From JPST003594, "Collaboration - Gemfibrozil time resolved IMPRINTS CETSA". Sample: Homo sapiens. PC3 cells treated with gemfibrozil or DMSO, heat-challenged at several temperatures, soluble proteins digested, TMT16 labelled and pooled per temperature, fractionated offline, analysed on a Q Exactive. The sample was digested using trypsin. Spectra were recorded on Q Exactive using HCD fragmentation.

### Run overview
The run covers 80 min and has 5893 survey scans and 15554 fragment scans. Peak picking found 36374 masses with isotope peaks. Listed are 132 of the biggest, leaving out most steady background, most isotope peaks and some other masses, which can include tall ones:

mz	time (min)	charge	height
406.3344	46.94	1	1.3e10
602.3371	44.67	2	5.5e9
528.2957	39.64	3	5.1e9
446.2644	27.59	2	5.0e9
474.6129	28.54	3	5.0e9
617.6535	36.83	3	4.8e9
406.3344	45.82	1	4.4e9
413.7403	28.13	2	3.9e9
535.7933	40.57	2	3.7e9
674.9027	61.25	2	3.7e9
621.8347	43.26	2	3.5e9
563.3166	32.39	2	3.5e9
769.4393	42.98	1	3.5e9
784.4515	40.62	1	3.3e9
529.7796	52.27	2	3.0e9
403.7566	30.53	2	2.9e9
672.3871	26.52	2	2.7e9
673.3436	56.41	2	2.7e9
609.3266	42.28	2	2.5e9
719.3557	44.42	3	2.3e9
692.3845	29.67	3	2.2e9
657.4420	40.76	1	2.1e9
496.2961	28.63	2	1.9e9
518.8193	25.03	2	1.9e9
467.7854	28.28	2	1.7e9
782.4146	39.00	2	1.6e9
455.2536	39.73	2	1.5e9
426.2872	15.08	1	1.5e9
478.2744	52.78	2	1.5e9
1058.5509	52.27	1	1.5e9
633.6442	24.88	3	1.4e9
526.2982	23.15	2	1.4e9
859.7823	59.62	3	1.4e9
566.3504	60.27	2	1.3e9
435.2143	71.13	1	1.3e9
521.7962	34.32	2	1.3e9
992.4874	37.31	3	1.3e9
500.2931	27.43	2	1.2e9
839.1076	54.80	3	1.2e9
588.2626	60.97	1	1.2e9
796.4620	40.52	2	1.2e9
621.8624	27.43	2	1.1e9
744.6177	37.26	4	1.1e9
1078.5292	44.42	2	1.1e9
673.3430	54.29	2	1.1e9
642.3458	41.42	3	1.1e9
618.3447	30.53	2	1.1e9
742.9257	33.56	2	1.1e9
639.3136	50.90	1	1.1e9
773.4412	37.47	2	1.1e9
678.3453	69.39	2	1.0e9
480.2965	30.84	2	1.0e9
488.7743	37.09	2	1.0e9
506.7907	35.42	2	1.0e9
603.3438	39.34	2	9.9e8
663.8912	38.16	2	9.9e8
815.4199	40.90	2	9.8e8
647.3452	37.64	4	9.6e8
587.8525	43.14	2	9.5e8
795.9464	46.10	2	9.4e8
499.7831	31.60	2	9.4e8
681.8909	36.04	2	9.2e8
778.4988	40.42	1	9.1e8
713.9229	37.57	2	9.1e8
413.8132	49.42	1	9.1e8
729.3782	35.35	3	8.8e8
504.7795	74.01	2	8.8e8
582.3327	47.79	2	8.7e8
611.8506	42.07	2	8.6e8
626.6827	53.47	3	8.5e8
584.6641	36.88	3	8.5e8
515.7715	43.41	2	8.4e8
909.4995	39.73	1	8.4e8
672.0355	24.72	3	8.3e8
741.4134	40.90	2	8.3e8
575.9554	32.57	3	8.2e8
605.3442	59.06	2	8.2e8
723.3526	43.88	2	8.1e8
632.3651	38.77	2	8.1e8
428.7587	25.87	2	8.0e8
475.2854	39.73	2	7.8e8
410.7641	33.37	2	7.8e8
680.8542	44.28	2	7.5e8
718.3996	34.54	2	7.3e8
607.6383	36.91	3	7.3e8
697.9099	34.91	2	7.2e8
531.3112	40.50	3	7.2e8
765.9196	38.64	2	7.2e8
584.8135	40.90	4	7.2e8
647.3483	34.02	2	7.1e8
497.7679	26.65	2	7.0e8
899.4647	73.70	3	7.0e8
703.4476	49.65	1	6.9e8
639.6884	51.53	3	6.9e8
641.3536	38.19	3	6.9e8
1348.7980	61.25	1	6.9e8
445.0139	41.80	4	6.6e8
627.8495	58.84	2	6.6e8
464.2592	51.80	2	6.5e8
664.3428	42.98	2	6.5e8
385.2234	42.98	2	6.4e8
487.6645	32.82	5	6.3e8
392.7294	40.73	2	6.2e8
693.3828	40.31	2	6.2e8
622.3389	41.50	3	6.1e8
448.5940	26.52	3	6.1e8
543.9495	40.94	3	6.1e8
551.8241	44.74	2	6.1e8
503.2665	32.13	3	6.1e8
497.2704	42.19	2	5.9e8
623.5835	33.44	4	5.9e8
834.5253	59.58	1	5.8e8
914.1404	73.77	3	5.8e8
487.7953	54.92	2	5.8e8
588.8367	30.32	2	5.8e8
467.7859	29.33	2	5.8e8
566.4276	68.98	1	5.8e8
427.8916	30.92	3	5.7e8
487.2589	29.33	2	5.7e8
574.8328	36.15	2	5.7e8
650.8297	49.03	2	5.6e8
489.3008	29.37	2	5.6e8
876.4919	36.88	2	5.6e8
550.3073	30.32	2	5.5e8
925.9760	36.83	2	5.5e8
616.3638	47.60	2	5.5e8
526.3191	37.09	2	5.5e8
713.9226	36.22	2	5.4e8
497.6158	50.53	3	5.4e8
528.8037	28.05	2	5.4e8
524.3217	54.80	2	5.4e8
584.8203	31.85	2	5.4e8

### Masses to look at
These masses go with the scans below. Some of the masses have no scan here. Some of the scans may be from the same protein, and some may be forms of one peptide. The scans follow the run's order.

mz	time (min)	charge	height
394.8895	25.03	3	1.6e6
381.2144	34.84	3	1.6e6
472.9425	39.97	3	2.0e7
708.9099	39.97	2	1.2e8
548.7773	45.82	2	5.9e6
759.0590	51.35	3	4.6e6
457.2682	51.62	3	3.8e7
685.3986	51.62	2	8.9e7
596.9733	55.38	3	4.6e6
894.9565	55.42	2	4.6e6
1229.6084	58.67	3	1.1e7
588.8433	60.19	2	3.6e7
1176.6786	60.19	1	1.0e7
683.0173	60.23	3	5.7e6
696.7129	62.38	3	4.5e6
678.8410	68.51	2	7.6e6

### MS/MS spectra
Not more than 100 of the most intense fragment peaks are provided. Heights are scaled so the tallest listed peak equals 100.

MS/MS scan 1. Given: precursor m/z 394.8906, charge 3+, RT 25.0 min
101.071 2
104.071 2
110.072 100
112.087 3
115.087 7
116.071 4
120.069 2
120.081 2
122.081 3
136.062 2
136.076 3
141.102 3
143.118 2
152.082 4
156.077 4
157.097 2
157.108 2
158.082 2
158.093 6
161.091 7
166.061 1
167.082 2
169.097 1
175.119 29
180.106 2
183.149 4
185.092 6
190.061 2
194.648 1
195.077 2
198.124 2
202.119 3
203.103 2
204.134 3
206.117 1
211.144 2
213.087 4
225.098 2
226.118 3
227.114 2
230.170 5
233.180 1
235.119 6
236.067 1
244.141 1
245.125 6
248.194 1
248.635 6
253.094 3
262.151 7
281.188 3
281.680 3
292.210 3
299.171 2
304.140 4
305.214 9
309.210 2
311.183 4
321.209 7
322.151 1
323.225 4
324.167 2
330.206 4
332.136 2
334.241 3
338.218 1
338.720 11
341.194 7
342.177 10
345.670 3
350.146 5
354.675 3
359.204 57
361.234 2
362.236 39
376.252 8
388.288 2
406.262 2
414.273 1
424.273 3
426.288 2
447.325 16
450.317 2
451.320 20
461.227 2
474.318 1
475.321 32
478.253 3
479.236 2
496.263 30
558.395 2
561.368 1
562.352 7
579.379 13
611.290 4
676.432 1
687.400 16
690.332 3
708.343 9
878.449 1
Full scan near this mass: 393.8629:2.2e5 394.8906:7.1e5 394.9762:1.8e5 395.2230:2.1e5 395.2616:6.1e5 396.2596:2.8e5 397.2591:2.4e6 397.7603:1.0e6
Best candidate: [TMTpro]-GLPDHPSR 99%
Source protein: Hypoxia-inducible lipid droplet-associated protein (HILPDA, Q9Y5L2)
Peak assignments: 110.072 = imm. H, 112.087 = imm. R-NH3, 157.097 = int. PS-CO, 157.108 = y1-H2O, 158.093 = y1-NH3, 167.082 = int. PS-H2O, 175.119 = y1, 180.106 = y3(2+), 183.149 = int. LP-CO, 185.092 = int. PS, 211.144 = int. LP, 213.087 = int. PD, 225.098 = int. DH-CO, 235.119 = int. HP, 244.141 = y2-H2O, 245.125 = y2-NH3, 248.635 = y4(2+), 253.094 = int. DH, 262.151 = y2, 304.140 = int. HPS-H2O, 305.214 = whole tag, 322.151 = int. HPS, 334.241 = a1, 341.194 = y3-H2O, 342.177 = y3-NH3, 345.670 = y6-H2O(2+), 350.146 = int. PDH, 354.675 = y6(2+), 359.204 = y3, 362.236 = b1, 447.325 = a2, 475.321 = b2, 478.253 = y4-H2O, 479.236 = y4-NH3, 496.263 = y4, 611.290 = y5, 687.400 = b4, 690.332 = y6-H2O, 708.343 = y6

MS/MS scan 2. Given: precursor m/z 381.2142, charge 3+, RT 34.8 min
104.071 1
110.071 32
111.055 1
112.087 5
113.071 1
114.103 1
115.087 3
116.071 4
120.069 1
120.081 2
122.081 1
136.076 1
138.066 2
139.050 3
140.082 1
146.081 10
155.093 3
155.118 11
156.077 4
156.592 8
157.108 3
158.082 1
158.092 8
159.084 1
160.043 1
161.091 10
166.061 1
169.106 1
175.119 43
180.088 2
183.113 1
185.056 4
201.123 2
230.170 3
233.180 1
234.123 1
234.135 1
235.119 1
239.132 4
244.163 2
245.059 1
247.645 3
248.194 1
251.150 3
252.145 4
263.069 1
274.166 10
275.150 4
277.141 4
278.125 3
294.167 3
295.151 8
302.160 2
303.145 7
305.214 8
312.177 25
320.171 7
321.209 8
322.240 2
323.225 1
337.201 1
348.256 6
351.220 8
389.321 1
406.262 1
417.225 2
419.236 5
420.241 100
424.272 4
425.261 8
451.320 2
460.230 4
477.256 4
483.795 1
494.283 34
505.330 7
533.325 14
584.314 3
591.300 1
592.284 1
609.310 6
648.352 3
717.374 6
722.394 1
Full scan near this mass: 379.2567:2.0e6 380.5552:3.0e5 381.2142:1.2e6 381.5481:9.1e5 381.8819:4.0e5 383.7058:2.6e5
Best candidate: [TMTpro]-DLDS[Dehydrated]LHR 90%
Source protein: Thioredoxin domain-containing protein 5 (TXNDC5, Q8NBS9)
Peak assignments: 110.071 = imm. H, 112.087 = imm. R-NH3, 155.118 = int. S[Dehydrated]L-CO, 156.592 = y2(2+), 157.108 = y1-H2O, 158.092 = y1-NH3, 175.119 = y1, 183.113 = int. S[Dehydrated]L, 185.056 = int. DS[Dehydrated], 239.132 = y4-NH3(2+), 247.645 = y4(2+), 251.150 = int. LH, 294.167 = y2-H2O, 295.151 = y2-NH3, 302.160 = int. S[Dehydrated]LH-H2O, 305.214 = whole tag, 312.177 = y2, 320.171 = int. S[Dehydrated]LH, 420.241 = b1, 425.261 = y3, 477.256 = y4-NH3, 494.283 = y4, 505.330 = a2, 533.325 = b2, 591.300 = y5-H2O, 592.284 = y5-NH3, 609.310 = y5, 648.352 = b3, 717.374 = b4, 722.394 = y6

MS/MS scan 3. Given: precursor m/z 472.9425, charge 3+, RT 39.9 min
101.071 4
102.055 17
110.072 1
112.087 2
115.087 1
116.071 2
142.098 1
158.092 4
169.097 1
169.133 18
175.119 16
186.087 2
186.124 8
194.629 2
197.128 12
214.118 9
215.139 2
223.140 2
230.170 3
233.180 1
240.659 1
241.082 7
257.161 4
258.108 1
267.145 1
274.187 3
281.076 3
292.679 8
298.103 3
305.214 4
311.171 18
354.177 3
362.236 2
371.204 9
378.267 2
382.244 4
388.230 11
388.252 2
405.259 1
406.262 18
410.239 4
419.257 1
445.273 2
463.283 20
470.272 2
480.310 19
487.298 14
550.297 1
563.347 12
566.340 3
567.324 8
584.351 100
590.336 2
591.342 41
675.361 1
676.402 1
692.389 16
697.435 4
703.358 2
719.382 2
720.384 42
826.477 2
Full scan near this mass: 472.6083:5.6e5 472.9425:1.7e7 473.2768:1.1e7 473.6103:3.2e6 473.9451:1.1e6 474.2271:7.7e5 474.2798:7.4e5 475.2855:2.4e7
Best candidate: [TMTpro]-TGQEIPVNVR 99%
Source protein: Cytosolic non-specific dipeptidase (CNDP2, Q96KP4)
Peak assignments: 101.071 = imm. Q, 102.055 = imm. E, 112.087 = imm. R-NH3, 158.092 = y1-NH3, 169.133 = int. PV-CO, 175.119 = y1, 186.087 = int. GQ, 186.124 = int. VN-CO, 197.128 = int. PV, 214.118 = int. VN, 257.161 = y2-NH3, 258.108 = int. QE, 274.187 = y2, 292.679 = y5(2+), 305.214 = whole tag, 311.171 = int. PVN, 371.204 = y3-NH3, 378.267 = a1, 388.230 = y3, 406.262 = b1, 410.239 = int. PVNV, 445.273 = b2-H2O, 463.283 = b2, 470.272 = y4-NH3, 487.298 = y4, 563.347 = a3, 567.324 = y5-NH3, 584.351 = y5, 591.342 = b3, 692.389 = a4, 697.435 = y6, 703.358 = b4-NH3, 720.384 = b4, 826.477 = y7

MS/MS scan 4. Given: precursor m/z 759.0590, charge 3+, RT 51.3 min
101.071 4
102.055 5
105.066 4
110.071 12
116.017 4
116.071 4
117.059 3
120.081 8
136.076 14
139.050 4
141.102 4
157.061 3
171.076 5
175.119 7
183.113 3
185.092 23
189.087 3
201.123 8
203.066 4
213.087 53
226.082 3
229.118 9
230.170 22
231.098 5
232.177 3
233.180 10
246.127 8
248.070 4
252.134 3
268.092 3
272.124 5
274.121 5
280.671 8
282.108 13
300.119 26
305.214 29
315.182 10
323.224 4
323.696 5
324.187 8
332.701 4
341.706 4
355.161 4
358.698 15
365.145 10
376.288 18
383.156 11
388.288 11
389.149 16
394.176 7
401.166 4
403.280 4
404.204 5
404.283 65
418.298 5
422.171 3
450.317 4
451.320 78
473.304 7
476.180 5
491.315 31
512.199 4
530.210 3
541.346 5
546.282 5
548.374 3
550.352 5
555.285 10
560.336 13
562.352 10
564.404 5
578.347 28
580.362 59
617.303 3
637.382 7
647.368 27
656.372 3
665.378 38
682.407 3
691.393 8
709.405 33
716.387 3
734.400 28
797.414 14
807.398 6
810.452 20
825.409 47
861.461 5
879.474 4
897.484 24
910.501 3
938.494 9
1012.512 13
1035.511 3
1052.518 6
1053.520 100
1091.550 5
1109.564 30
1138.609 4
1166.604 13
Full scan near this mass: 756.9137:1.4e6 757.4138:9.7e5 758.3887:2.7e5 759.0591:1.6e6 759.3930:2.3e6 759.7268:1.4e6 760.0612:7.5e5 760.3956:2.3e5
Best candidate: [TMTpro]-VSSSC[Carbamidomethyl]LDLPDSTEEK[TMTpro] 99%
Source protein: Regulation of nuclear pre-mRNA domain-containing protein 2 (RPRD2, Q5VT52)
Peak assignments: 102.055 = imm. E, 171.076 = int. ST-H2O, 185.092 = int. PD-CO, 189.087 = int. ST, 201.123 = int. LD-CO, 203.066 = int. DS, 213.087 = int. PD, 229.118 = int. LD, 231.098 = int. TE, 246.127 = int. C[Carbamidomethyl]L-CO, 248.070 = int. SC[Carbamidomethyl], 274.121 = int. C[Carbamidomethyl]L, 282.108 = int. PDS-H2O, 300.119 = int. PDS, 305.214 = whole tag, 376.288 = a1, 389.149 = int. C[Carbamidomethyl]LD, 401.166 = int. PDST, 404.283 = b1, 451.320 = y1, 473.304 = b2-H2O, 476.180 = int. SC[Carbamidomethyl]LD, 491.315 = b2, 530.210 = int. PDSTE, 546.282 = y7-H2O(2+), 550.352 = a3, 555.285 = y7(2+), 560.336 = b3-H2O, 562.352 = y2-H2O, 578.347 = b3, 580.362 = y2, 637.382 = a4, 647.368 = b4-H2O, 665.378 = b4, 691.393 = y3-H2O, 709.405 = y3, 797.414 = a5, 807.398 = b5-H2O, 810.452 = y4, 825.409 = b5, 879.474 = y5-H2O, 897.484 = y5, 910.501 = a6, 938.494 = b6, 1012.512 = y6, 1035.511 = b7-H2O, 1053.520 = b7, 1091.550 = y7-H2O, 1109.564 = y7, 1138.609 = a8, 1166.604 = b8

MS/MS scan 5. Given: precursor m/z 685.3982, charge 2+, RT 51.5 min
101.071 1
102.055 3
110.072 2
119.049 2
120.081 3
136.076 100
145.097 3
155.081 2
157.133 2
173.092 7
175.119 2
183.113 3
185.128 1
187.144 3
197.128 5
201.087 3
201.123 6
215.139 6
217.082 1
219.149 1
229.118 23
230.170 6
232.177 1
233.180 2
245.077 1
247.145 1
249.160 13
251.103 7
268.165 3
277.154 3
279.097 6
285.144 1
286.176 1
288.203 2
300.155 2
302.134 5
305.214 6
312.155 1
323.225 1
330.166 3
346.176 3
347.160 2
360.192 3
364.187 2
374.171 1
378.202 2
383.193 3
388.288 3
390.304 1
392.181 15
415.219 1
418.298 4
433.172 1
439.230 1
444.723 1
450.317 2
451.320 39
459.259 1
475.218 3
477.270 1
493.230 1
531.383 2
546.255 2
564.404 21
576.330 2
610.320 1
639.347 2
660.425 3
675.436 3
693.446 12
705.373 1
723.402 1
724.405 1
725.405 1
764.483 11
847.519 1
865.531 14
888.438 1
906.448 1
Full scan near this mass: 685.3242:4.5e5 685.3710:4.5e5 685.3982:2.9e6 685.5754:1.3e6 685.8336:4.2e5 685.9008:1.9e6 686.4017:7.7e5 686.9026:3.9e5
Best candidate: LDYITAEIK[TMTpro] 99%
Source protein: Prefoldin subunit 6 (PFDN6, O15212)
Peak assignments: 102.055 = imm. E, 136.076 = imm. Y, 145.097 = int. TA-CO, 155.081 = int. TA-H2O, 173.092 = int. TA, 187.144 = int. IT-CO, 197.128 = int. IT-H2O, 201.087 = int. AE, 201.123 = a2, 215.139 = int. IT, 229.118 = b2, 249.160 = int. YI-CO, 251.103 = int. DY-CO, 268.165 = int. ITA-H2O, 277.154 = int. YI, 279.097 = int. DY, 286.176 = int. ITA, 302.134 = int. TAE, 305.214 = whole tag, 360.192 = int. YIT-H2O, 364.187 = a3, 374.171 = b3-H2O, 378.202 = int. YIT, 392.181 = b3, 415.219 = int. ITAE, 451.320 = y1, 493.230 = int. DYIT, 564.404 = y2, 675.436 = y3-H2O, 693.446 = y3, 764.483 = y4, 847.519 = y5-H2O, 865.531 = y5

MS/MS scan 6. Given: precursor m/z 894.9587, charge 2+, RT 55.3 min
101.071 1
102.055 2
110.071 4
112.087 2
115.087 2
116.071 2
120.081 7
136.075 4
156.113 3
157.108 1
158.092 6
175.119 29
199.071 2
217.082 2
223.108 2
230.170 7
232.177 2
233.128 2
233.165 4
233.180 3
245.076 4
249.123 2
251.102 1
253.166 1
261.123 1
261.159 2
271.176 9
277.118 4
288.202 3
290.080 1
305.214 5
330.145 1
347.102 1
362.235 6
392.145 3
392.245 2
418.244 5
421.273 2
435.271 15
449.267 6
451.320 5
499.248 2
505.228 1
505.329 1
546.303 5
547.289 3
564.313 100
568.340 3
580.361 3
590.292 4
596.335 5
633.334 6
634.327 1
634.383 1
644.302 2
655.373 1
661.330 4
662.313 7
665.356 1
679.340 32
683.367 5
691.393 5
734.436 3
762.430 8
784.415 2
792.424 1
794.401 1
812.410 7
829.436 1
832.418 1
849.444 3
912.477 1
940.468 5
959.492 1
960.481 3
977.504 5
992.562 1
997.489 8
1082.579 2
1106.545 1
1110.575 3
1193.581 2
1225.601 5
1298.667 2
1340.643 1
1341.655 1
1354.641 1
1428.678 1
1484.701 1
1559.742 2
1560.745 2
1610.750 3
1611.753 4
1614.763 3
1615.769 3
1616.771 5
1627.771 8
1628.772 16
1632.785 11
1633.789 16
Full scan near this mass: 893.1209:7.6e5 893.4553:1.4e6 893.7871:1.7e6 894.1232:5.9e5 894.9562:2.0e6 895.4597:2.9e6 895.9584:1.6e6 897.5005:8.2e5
Best candidate: [TMTpro]-GSFSEQGIN[Deamidated]EFLR 99%
Source protein: Protein disulfide-isomerase A6 (PDIA6, Q15084)
Peak assignments: 101.071 = imm. Q, 102.055 = imm. E, 112.087 = imm. R-NH3, 120.081 = imm. F, 157.108 = y1-H2O, 158.092 = y1-NH3, 175.119 = y1, 199.071 = int. SE-H2O, 217.082 = int. SE, 233.165 = int. FL-CO, 245.076 = int. N[Deamidated]E, 249.123 = int. EF-CO, 261.159 = int. FL, 271.176 = y2-NH3, 277.118 = int. EF, 288.202 = y2, 305.214 = whole tag, 362.235 = b1, 392.145 = int. N[Deamidated]EF, 418.244 = y3-NH3, 421.273 = a2, 435.271 = y3, 449.267 = b2, 505.228 = int. IN[Deamidated]EF, 546.303 = y4-H2O, 547.289 = y4-NH3, 564.313 = y4, 568.340 = a3, 596.335 = b3, 655.373 = a4, 661.330 = y5-H2O, 662.313 = y5-NH3, 665.356 = b4-H2O, 679.340 = y5, 683.367 = b4, 784.415 = a5, 792.424 = y6, 794.401 = b5-H2O, 812.410 = b5, 832.418 = y7-NH3, 849.444 = y7, 912.477 = a6, 940.468 = b6, 959.492 = y8-H2O, 960.481 = y8-NH3, 977.504 = y8, 997.489 = b7, 1082.579 = a8, 1106.545 = y9, 1110.575 = b8, 1193.581 = y10, 1225.601 = b9, 1340.643 = y11, 1341.655 = y11 isotope, 1354.641 = b10

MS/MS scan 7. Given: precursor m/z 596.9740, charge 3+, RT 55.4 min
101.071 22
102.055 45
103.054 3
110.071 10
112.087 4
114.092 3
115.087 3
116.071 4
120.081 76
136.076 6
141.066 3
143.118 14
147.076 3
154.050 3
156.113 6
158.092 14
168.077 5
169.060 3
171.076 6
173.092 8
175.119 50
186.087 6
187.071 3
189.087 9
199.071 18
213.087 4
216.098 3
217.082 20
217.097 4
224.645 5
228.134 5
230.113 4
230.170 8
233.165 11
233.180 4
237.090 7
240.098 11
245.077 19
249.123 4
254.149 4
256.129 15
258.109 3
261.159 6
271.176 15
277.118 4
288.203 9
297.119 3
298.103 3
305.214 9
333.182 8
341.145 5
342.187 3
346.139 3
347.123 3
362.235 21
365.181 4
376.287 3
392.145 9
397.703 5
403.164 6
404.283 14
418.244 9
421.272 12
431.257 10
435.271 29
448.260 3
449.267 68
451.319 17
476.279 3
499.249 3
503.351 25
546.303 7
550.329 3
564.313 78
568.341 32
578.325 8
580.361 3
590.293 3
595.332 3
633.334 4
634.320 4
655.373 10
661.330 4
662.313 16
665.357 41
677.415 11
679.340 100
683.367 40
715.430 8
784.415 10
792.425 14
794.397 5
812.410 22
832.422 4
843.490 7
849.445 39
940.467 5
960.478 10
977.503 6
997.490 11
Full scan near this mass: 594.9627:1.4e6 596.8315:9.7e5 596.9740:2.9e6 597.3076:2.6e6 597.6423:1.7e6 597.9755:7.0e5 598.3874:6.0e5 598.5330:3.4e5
Same neutral mass as scan 6, at another charge and at about the same time. Recurring here: scan 6's y1, y2, y3, y4, y5, y6, y7 and y8.
Best candidate: [TMTpro]-GSFSEQGIN[Deamidated]EFLR 99%
Source protein: Protein disulfide-isomerase A6 (PDIA6, Q15084)
Peak assignments: 101.071 = imm. Q, 102.055 = imm. E, 112.087 = imm. R-NH3, 120.081 = imm. F, 158.092 = y1-NH3, 175.119 = y1, 186.087 = int. QG, 189.087 = int. SE-CO, 199.071 = int. SE-H2O, 217.082 = int. SE, 230.113 = int. EQ-CO, 233.165 = int. FL-CO, 240.098 = int. EQ-H2O, 245.077 = int. N[Deamidated]E, 249.123 = int. EF-CO, 258.109 = int. EQ, 261.159 = int. FL, 271.176 = y2-NH3, 277.118 = int. EF, 288.203 = y2, 305.214 = whole tag, 362.235 = b1, 392.145 = int. N[Deamidated]EF, 418.244 = y3-NH3, 421.272 = a2, 431.257 = b2-H2O, 435.271 = y3, 449.267 = b2, 546.303 = y4-H2O, 564.313 = y4, 568.341 = a3, 578.325 = b3-H2O, 655.373 = a4, 661.330 = y5-H2O, 662.313 = y5-NH3, 665.357 = b4-H2O, 679.340 = y5, 683.367 = b4, 784.415 = a5, 792.425 = y6, 794.397 = b5-H2O, 812.410 = b5, 832.422 = y7-NH3, 849.445 = y7, 940.467 = b6, 960.478 = y8-NH3, 977.503 = y8, 997.490 = b7

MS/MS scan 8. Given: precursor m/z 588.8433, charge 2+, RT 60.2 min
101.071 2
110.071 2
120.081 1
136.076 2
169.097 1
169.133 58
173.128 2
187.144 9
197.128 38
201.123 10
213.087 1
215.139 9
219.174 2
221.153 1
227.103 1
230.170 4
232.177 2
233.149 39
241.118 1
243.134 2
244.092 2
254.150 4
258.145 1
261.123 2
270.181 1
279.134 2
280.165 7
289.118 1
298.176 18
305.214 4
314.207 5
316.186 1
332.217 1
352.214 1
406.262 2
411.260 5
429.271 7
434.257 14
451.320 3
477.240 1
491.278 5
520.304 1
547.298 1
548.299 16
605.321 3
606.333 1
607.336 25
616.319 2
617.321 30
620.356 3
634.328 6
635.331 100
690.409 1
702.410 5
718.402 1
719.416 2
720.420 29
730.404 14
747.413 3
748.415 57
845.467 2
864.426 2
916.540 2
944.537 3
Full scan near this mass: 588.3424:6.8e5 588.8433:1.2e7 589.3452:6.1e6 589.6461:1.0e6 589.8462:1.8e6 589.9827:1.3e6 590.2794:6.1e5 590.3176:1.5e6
Best candidate: [TMTpro]-EGGSIPVTL 99%
Source protein: Cytosolic non-specific dipeptidase (CNDP2, Q96KP4)
Peak assignments: 169.133 = int. PV-CO, 173.128 = int. SI-CO, 197.128 = int. PV, 201.123 = int. SI, 215.139 = y2-H2O, 233.149 = y2, 258.145 = int. GSI, 280.165 = int. SIP-H2O, 298.176 = int. SIP, 305.214 = whole tag, 314.207 = y3-H2O, 332.217 = y3, 406.262 = a1, 411.260 = y4-H2O, 429.271 = y4, 434.257 = b1, 491.278 = b2, 520.304 = a3, 548.299 = b3, 607.336 = a4, 617.321 = b4-H2O, 635.331 = b4, 720.420 = a5, 730.404 = b5-H2O, 748.415 = b5, 845.467 = b6, 916.540 = a7, 944.537 = b7

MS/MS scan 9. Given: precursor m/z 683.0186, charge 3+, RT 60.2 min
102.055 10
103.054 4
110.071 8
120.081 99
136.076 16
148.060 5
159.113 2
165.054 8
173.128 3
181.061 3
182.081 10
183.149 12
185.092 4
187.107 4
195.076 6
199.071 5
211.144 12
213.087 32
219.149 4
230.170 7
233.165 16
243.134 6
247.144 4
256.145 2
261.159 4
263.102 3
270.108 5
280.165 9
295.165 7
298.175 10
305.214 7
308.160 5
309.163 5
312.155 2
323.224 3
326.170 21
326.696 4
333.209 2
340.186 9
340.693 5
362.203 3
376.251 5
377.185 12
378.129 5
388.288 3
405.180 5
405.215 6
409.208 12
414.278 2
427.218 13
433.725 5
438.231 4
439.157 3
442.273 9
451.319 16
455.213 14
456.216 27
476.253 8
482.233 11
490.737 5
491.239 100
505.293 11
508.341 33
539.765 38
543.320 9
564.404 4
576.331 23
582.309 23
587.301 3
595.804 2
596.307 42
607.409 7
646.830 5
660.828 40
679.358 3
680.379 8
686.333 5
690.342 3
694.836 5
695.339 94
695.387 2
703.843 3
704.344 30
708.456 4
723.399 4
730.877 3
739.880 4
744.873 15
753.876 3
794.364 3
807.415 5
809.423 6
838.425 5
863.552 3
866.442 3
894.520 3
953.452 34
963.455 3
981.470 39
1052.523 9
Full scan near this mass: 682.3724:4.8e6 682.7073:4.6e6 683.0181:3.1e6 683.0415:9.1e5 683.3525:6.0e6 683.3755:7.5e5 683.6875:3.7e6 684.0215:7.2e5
Best candidate: [TMTpro]-HTHEGDPLESVVFIY 99%
Source protein: Twinfilin-2 (TWF2, Q6IBS0)
Peak assignments: 102.055 = imm. E, 110.071 = imm. H, 120.081 = imm. F, 136.076 = imm. Y, 159.113 = int. SV-CO, 182.081 = y1, 183.149 = int. PL-CO, 185.092 = int. DP-CO, 187.107 = int. SV, 211.144 = int. PL, 213.087 = int. DP, 219.149 = int. VF-CO, 233.165 = int. FI-CO, 243.134 = int. LE, 247.144 = int. VF, 261.159 = int. FI, 270.108 = int. GDP, 295.165 = y2, 305.214 = whole tag, 326.170 = int. DPL, 340.186 = int. PLE, 340.693 = b3(2+), 405.215 = b4(2+), 414.278 = a1, 427.218 = int. PLES, 433.725 = b5(2+), 439.157 = int. HEGD, 442.273 = b1, 455.213 = int. DPLE, 482.233 = b6-H2O(2+), 491.239 = b6(2+), 539.765 = b7(2+), 543.320 = b2, 587.301 = b8-H2O(2+), 596.307 = b8(2+), 660.828 = b9(2+), 680.379 = b3, 695.339 = b10-H2O(2+), 704.344 = b10(2+), 744.873 = b11-H2O(2+), 753.876 = b11(2+), 809.423 = b4, 866.442 = b5, 963.455 = b6-H2O, 981.470 = b6

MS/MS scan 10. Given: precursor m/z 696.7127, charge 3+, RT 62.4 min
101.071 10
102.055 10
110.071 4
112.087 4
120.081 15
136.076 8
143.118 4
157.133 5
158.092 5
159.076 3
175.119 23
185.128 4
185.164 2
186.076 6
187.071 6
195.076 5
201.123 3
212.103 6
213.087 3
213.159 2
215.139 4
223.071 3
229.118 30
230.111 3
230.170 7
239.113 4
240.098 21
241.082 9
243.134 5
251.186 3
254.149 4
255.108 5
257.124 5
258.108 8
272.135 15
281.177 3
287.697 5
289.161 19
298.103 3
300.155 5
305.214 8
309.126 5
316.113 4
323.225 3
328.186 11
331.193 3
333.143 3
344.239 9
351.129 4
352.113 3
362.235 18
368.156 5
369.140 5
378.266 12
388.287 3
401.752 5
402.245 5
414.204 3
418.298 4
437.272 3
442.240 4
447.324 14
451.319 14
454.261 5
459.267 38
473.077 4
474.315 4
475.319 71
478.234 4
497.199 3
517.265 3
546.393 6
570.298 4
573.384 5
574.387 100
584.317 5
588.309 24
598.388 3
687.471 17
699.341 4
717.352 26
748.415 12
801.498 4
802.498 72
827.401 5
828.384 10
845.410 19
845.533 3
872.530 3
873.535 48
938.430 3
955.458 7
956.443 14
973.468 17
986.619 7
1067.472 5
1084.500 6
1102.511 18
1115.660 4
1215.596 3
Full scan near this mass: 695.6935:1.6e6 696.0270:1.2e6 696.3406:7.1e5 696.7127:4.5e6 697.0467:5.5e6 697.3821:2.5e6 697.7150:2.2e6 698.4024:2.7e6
Best candidate: [TMTpro]-GIVLDALEQQEEGINR 99%
Source protein: PRA1 family protein 3 (ARL6IP5, O75915)
Peak assignments: 101.071 = imm. Q, 102.055 = imm. E, 112.087 = imm. R-NH3, 157.133 = int. AL-CO, 158.092 = y1-NH3, 159.076 = int. DA-CO, 175.119 = y1, 185.128 = int. AL, 185.164 = int. IV-CO, 187.071 = int. DA, 201.123 = int. LD-CO, 213.159 = int. IV, 215.139 = int. LE-CO, 229.118 = int. LD, 230.111 = int. EQ-CO, 240.098 = int. EQ-H2O, 243.134 = int. LE, 257.124 = int. QQ, 258.108 = int. EQ, 272.135 = y2-NH3, 289.161 = y2, 298.103 = int. EEG-H2O, 300.155 = int. LDA, 305.214 = whole tag, 316.113 = int. EEG, 328.186 = int. VLD, 362.235 = b1, 402.245 = y3, 414.204 = y7-H2O(2+), 442.240 = y4-NH3, 447.324 = a2, 459.267 = y4, 475.319 = b2, 478.234 = y8-H2O(2+), 546.393 = a3, 570.298 = y5-H2O, 574.387 = b3, 588.309 = y5, 687.471 = b4, 699.341 = y6-H2O, 717.352 = y6, 802.498 = b5, 827.401 = y7-H2O, 828.384 = y7-NH3, 845.410 = y7, 873.535 = b6, 955.458 = y8-H2O, 956.443 = y8-NH3, 973.468 = y8, 986.619 = b7, 1084.500 = y9-H2O, 1102.511 = y9, 1115.660 = b8, 1215.596 = y10

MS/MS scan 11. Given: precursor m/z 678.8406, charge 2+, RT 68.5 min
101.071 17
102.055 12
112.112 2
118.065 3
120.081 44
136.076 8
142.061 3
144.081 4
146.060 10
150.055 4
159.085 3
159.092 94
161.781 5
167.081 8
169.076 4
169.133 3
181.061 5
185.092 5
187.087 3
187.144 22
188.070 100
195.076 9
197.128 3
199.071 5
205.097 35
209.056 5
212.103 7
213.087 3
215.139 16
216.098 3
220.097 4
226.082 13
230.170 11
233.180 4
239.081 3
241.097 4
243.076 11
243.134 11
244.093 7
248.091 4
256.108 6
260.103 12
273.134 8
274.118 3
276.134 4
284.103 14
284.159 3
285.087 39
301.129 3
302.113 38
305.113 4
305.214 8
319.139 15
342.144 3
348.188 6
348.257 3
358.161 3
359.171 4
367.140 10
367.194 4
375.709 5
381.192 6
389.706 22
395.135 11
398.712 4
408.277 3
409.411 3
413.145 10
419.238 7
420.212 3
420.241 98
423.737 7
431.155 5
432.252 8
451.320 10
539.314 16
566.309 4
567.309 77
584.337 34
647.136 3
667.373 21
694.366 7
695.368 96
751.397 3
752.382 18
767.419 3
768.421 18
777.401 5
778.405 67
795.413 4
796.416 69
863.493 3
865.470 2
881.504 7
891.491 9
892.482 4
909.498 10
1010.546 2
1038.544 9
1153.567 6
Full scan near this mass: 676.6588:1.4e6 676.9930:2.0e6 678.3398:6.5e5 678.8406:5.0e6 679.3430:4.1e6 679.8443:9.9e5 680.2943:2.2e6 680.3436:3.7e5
Best candidate: [TMTpro]-DFQTLENW 99%
Source protein: Thioredoxin domain-containing protein 5 (TXNDC5, Q8NBS9)
Peak assignments: 101.071 = imm. Q, 102.055 = imm. E, 120.081 = imm. F, 159.092 = imm. W, 187.087 = y1-H2O, 187.144 = int. TL-CO, 197.128 = int. TL-H2O, 205.097 = y1, 215.139 = int. TL, 216.098 = int. EN-CO, 226.082 = int. EN-H2O, 243.134 = int. LE, 244.093 = int. EN, 276.134 = int. FQ, 301.129 = y2-H2O, 302.113 = y2-NH3, 305.214 = whole tag, 319.139 = y2, 420.241 = b1, 431.155 = y3-NH3, 539.314 = a2, 567.309 = b2, 667.373 = a3, 695.368 = b3, 768.421 = a4, 778.405 = b4-H2O, 796.416 = b4, 881.504 = a5, 891.491 = b5-H2O, 909.498 = b5, 1010.546 = a6, 1038.544 = b6

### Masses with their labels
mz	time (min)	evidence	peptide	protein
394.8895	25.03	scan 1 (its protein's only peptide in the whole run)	[TMTpro]-GLPDHPSR	HILPDA (rests on one peptide)
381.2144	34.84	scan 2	[TMTpro]-DLDS[Dehydrated]LHR	TXNDC5
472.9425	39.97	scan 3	[TMTpro]-TGQEIPVNVR	CNDP2
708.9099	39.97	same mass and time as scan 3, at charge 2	[TMTpro]-TGQEIPVNVR	CNDP2
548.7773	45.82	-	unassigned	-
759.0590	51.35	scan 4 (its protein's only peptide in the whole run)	[TMTpro]-VSSSC[Carbamidomethyl]LDLPDSTEEK[TMTpro]	RPRD2 (rests on one peptide)
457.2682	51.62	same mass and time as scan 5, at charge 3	LDYITAEIK[TMTpro]	PFDN6
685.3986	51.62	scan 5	LDYITAEIK[TMTpro]	PFDN6
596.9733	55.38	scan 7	[TMTpro]-GSFSEQGIN[Deamidated]EFLR	PDIA6
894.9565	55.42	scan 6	[TMTpro]-GSFSEQGIN[Deamidated]EFLR	PDIA6
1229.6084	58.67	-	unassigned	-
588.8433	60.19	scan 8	[TMTpro]-EGGSIPVTL	CNDP2
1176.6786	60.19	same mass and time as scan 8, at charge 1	[TMTpro]-EGGSIPVTL	CNDP2
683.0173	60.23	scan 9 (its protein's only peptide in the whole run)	[TMTpro]-HTHEGDPLESVVFIY	TWF2 (rests on one peptide)
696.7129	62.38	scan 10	[TMTpro]-GIVLDALEQQEEGINR	ARL6IP5
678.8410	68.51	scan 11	[TMTpro]-DFQTLENW	TXNDC5

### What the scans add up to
- Scans 2 and 11: 2 peptides of Thioredoxin domain-containing protein 5 (TXNDC5, Q8NBS9). These scans cover residues 156-163 and 416-422 of its 432 residues.
- Scans 3 and 8: 2 peptides of Cytosolic non-specific dipeptidase (CNDP2, Q96KP4). These scans cover residues 150-159 and 414-422 of its 475 residues.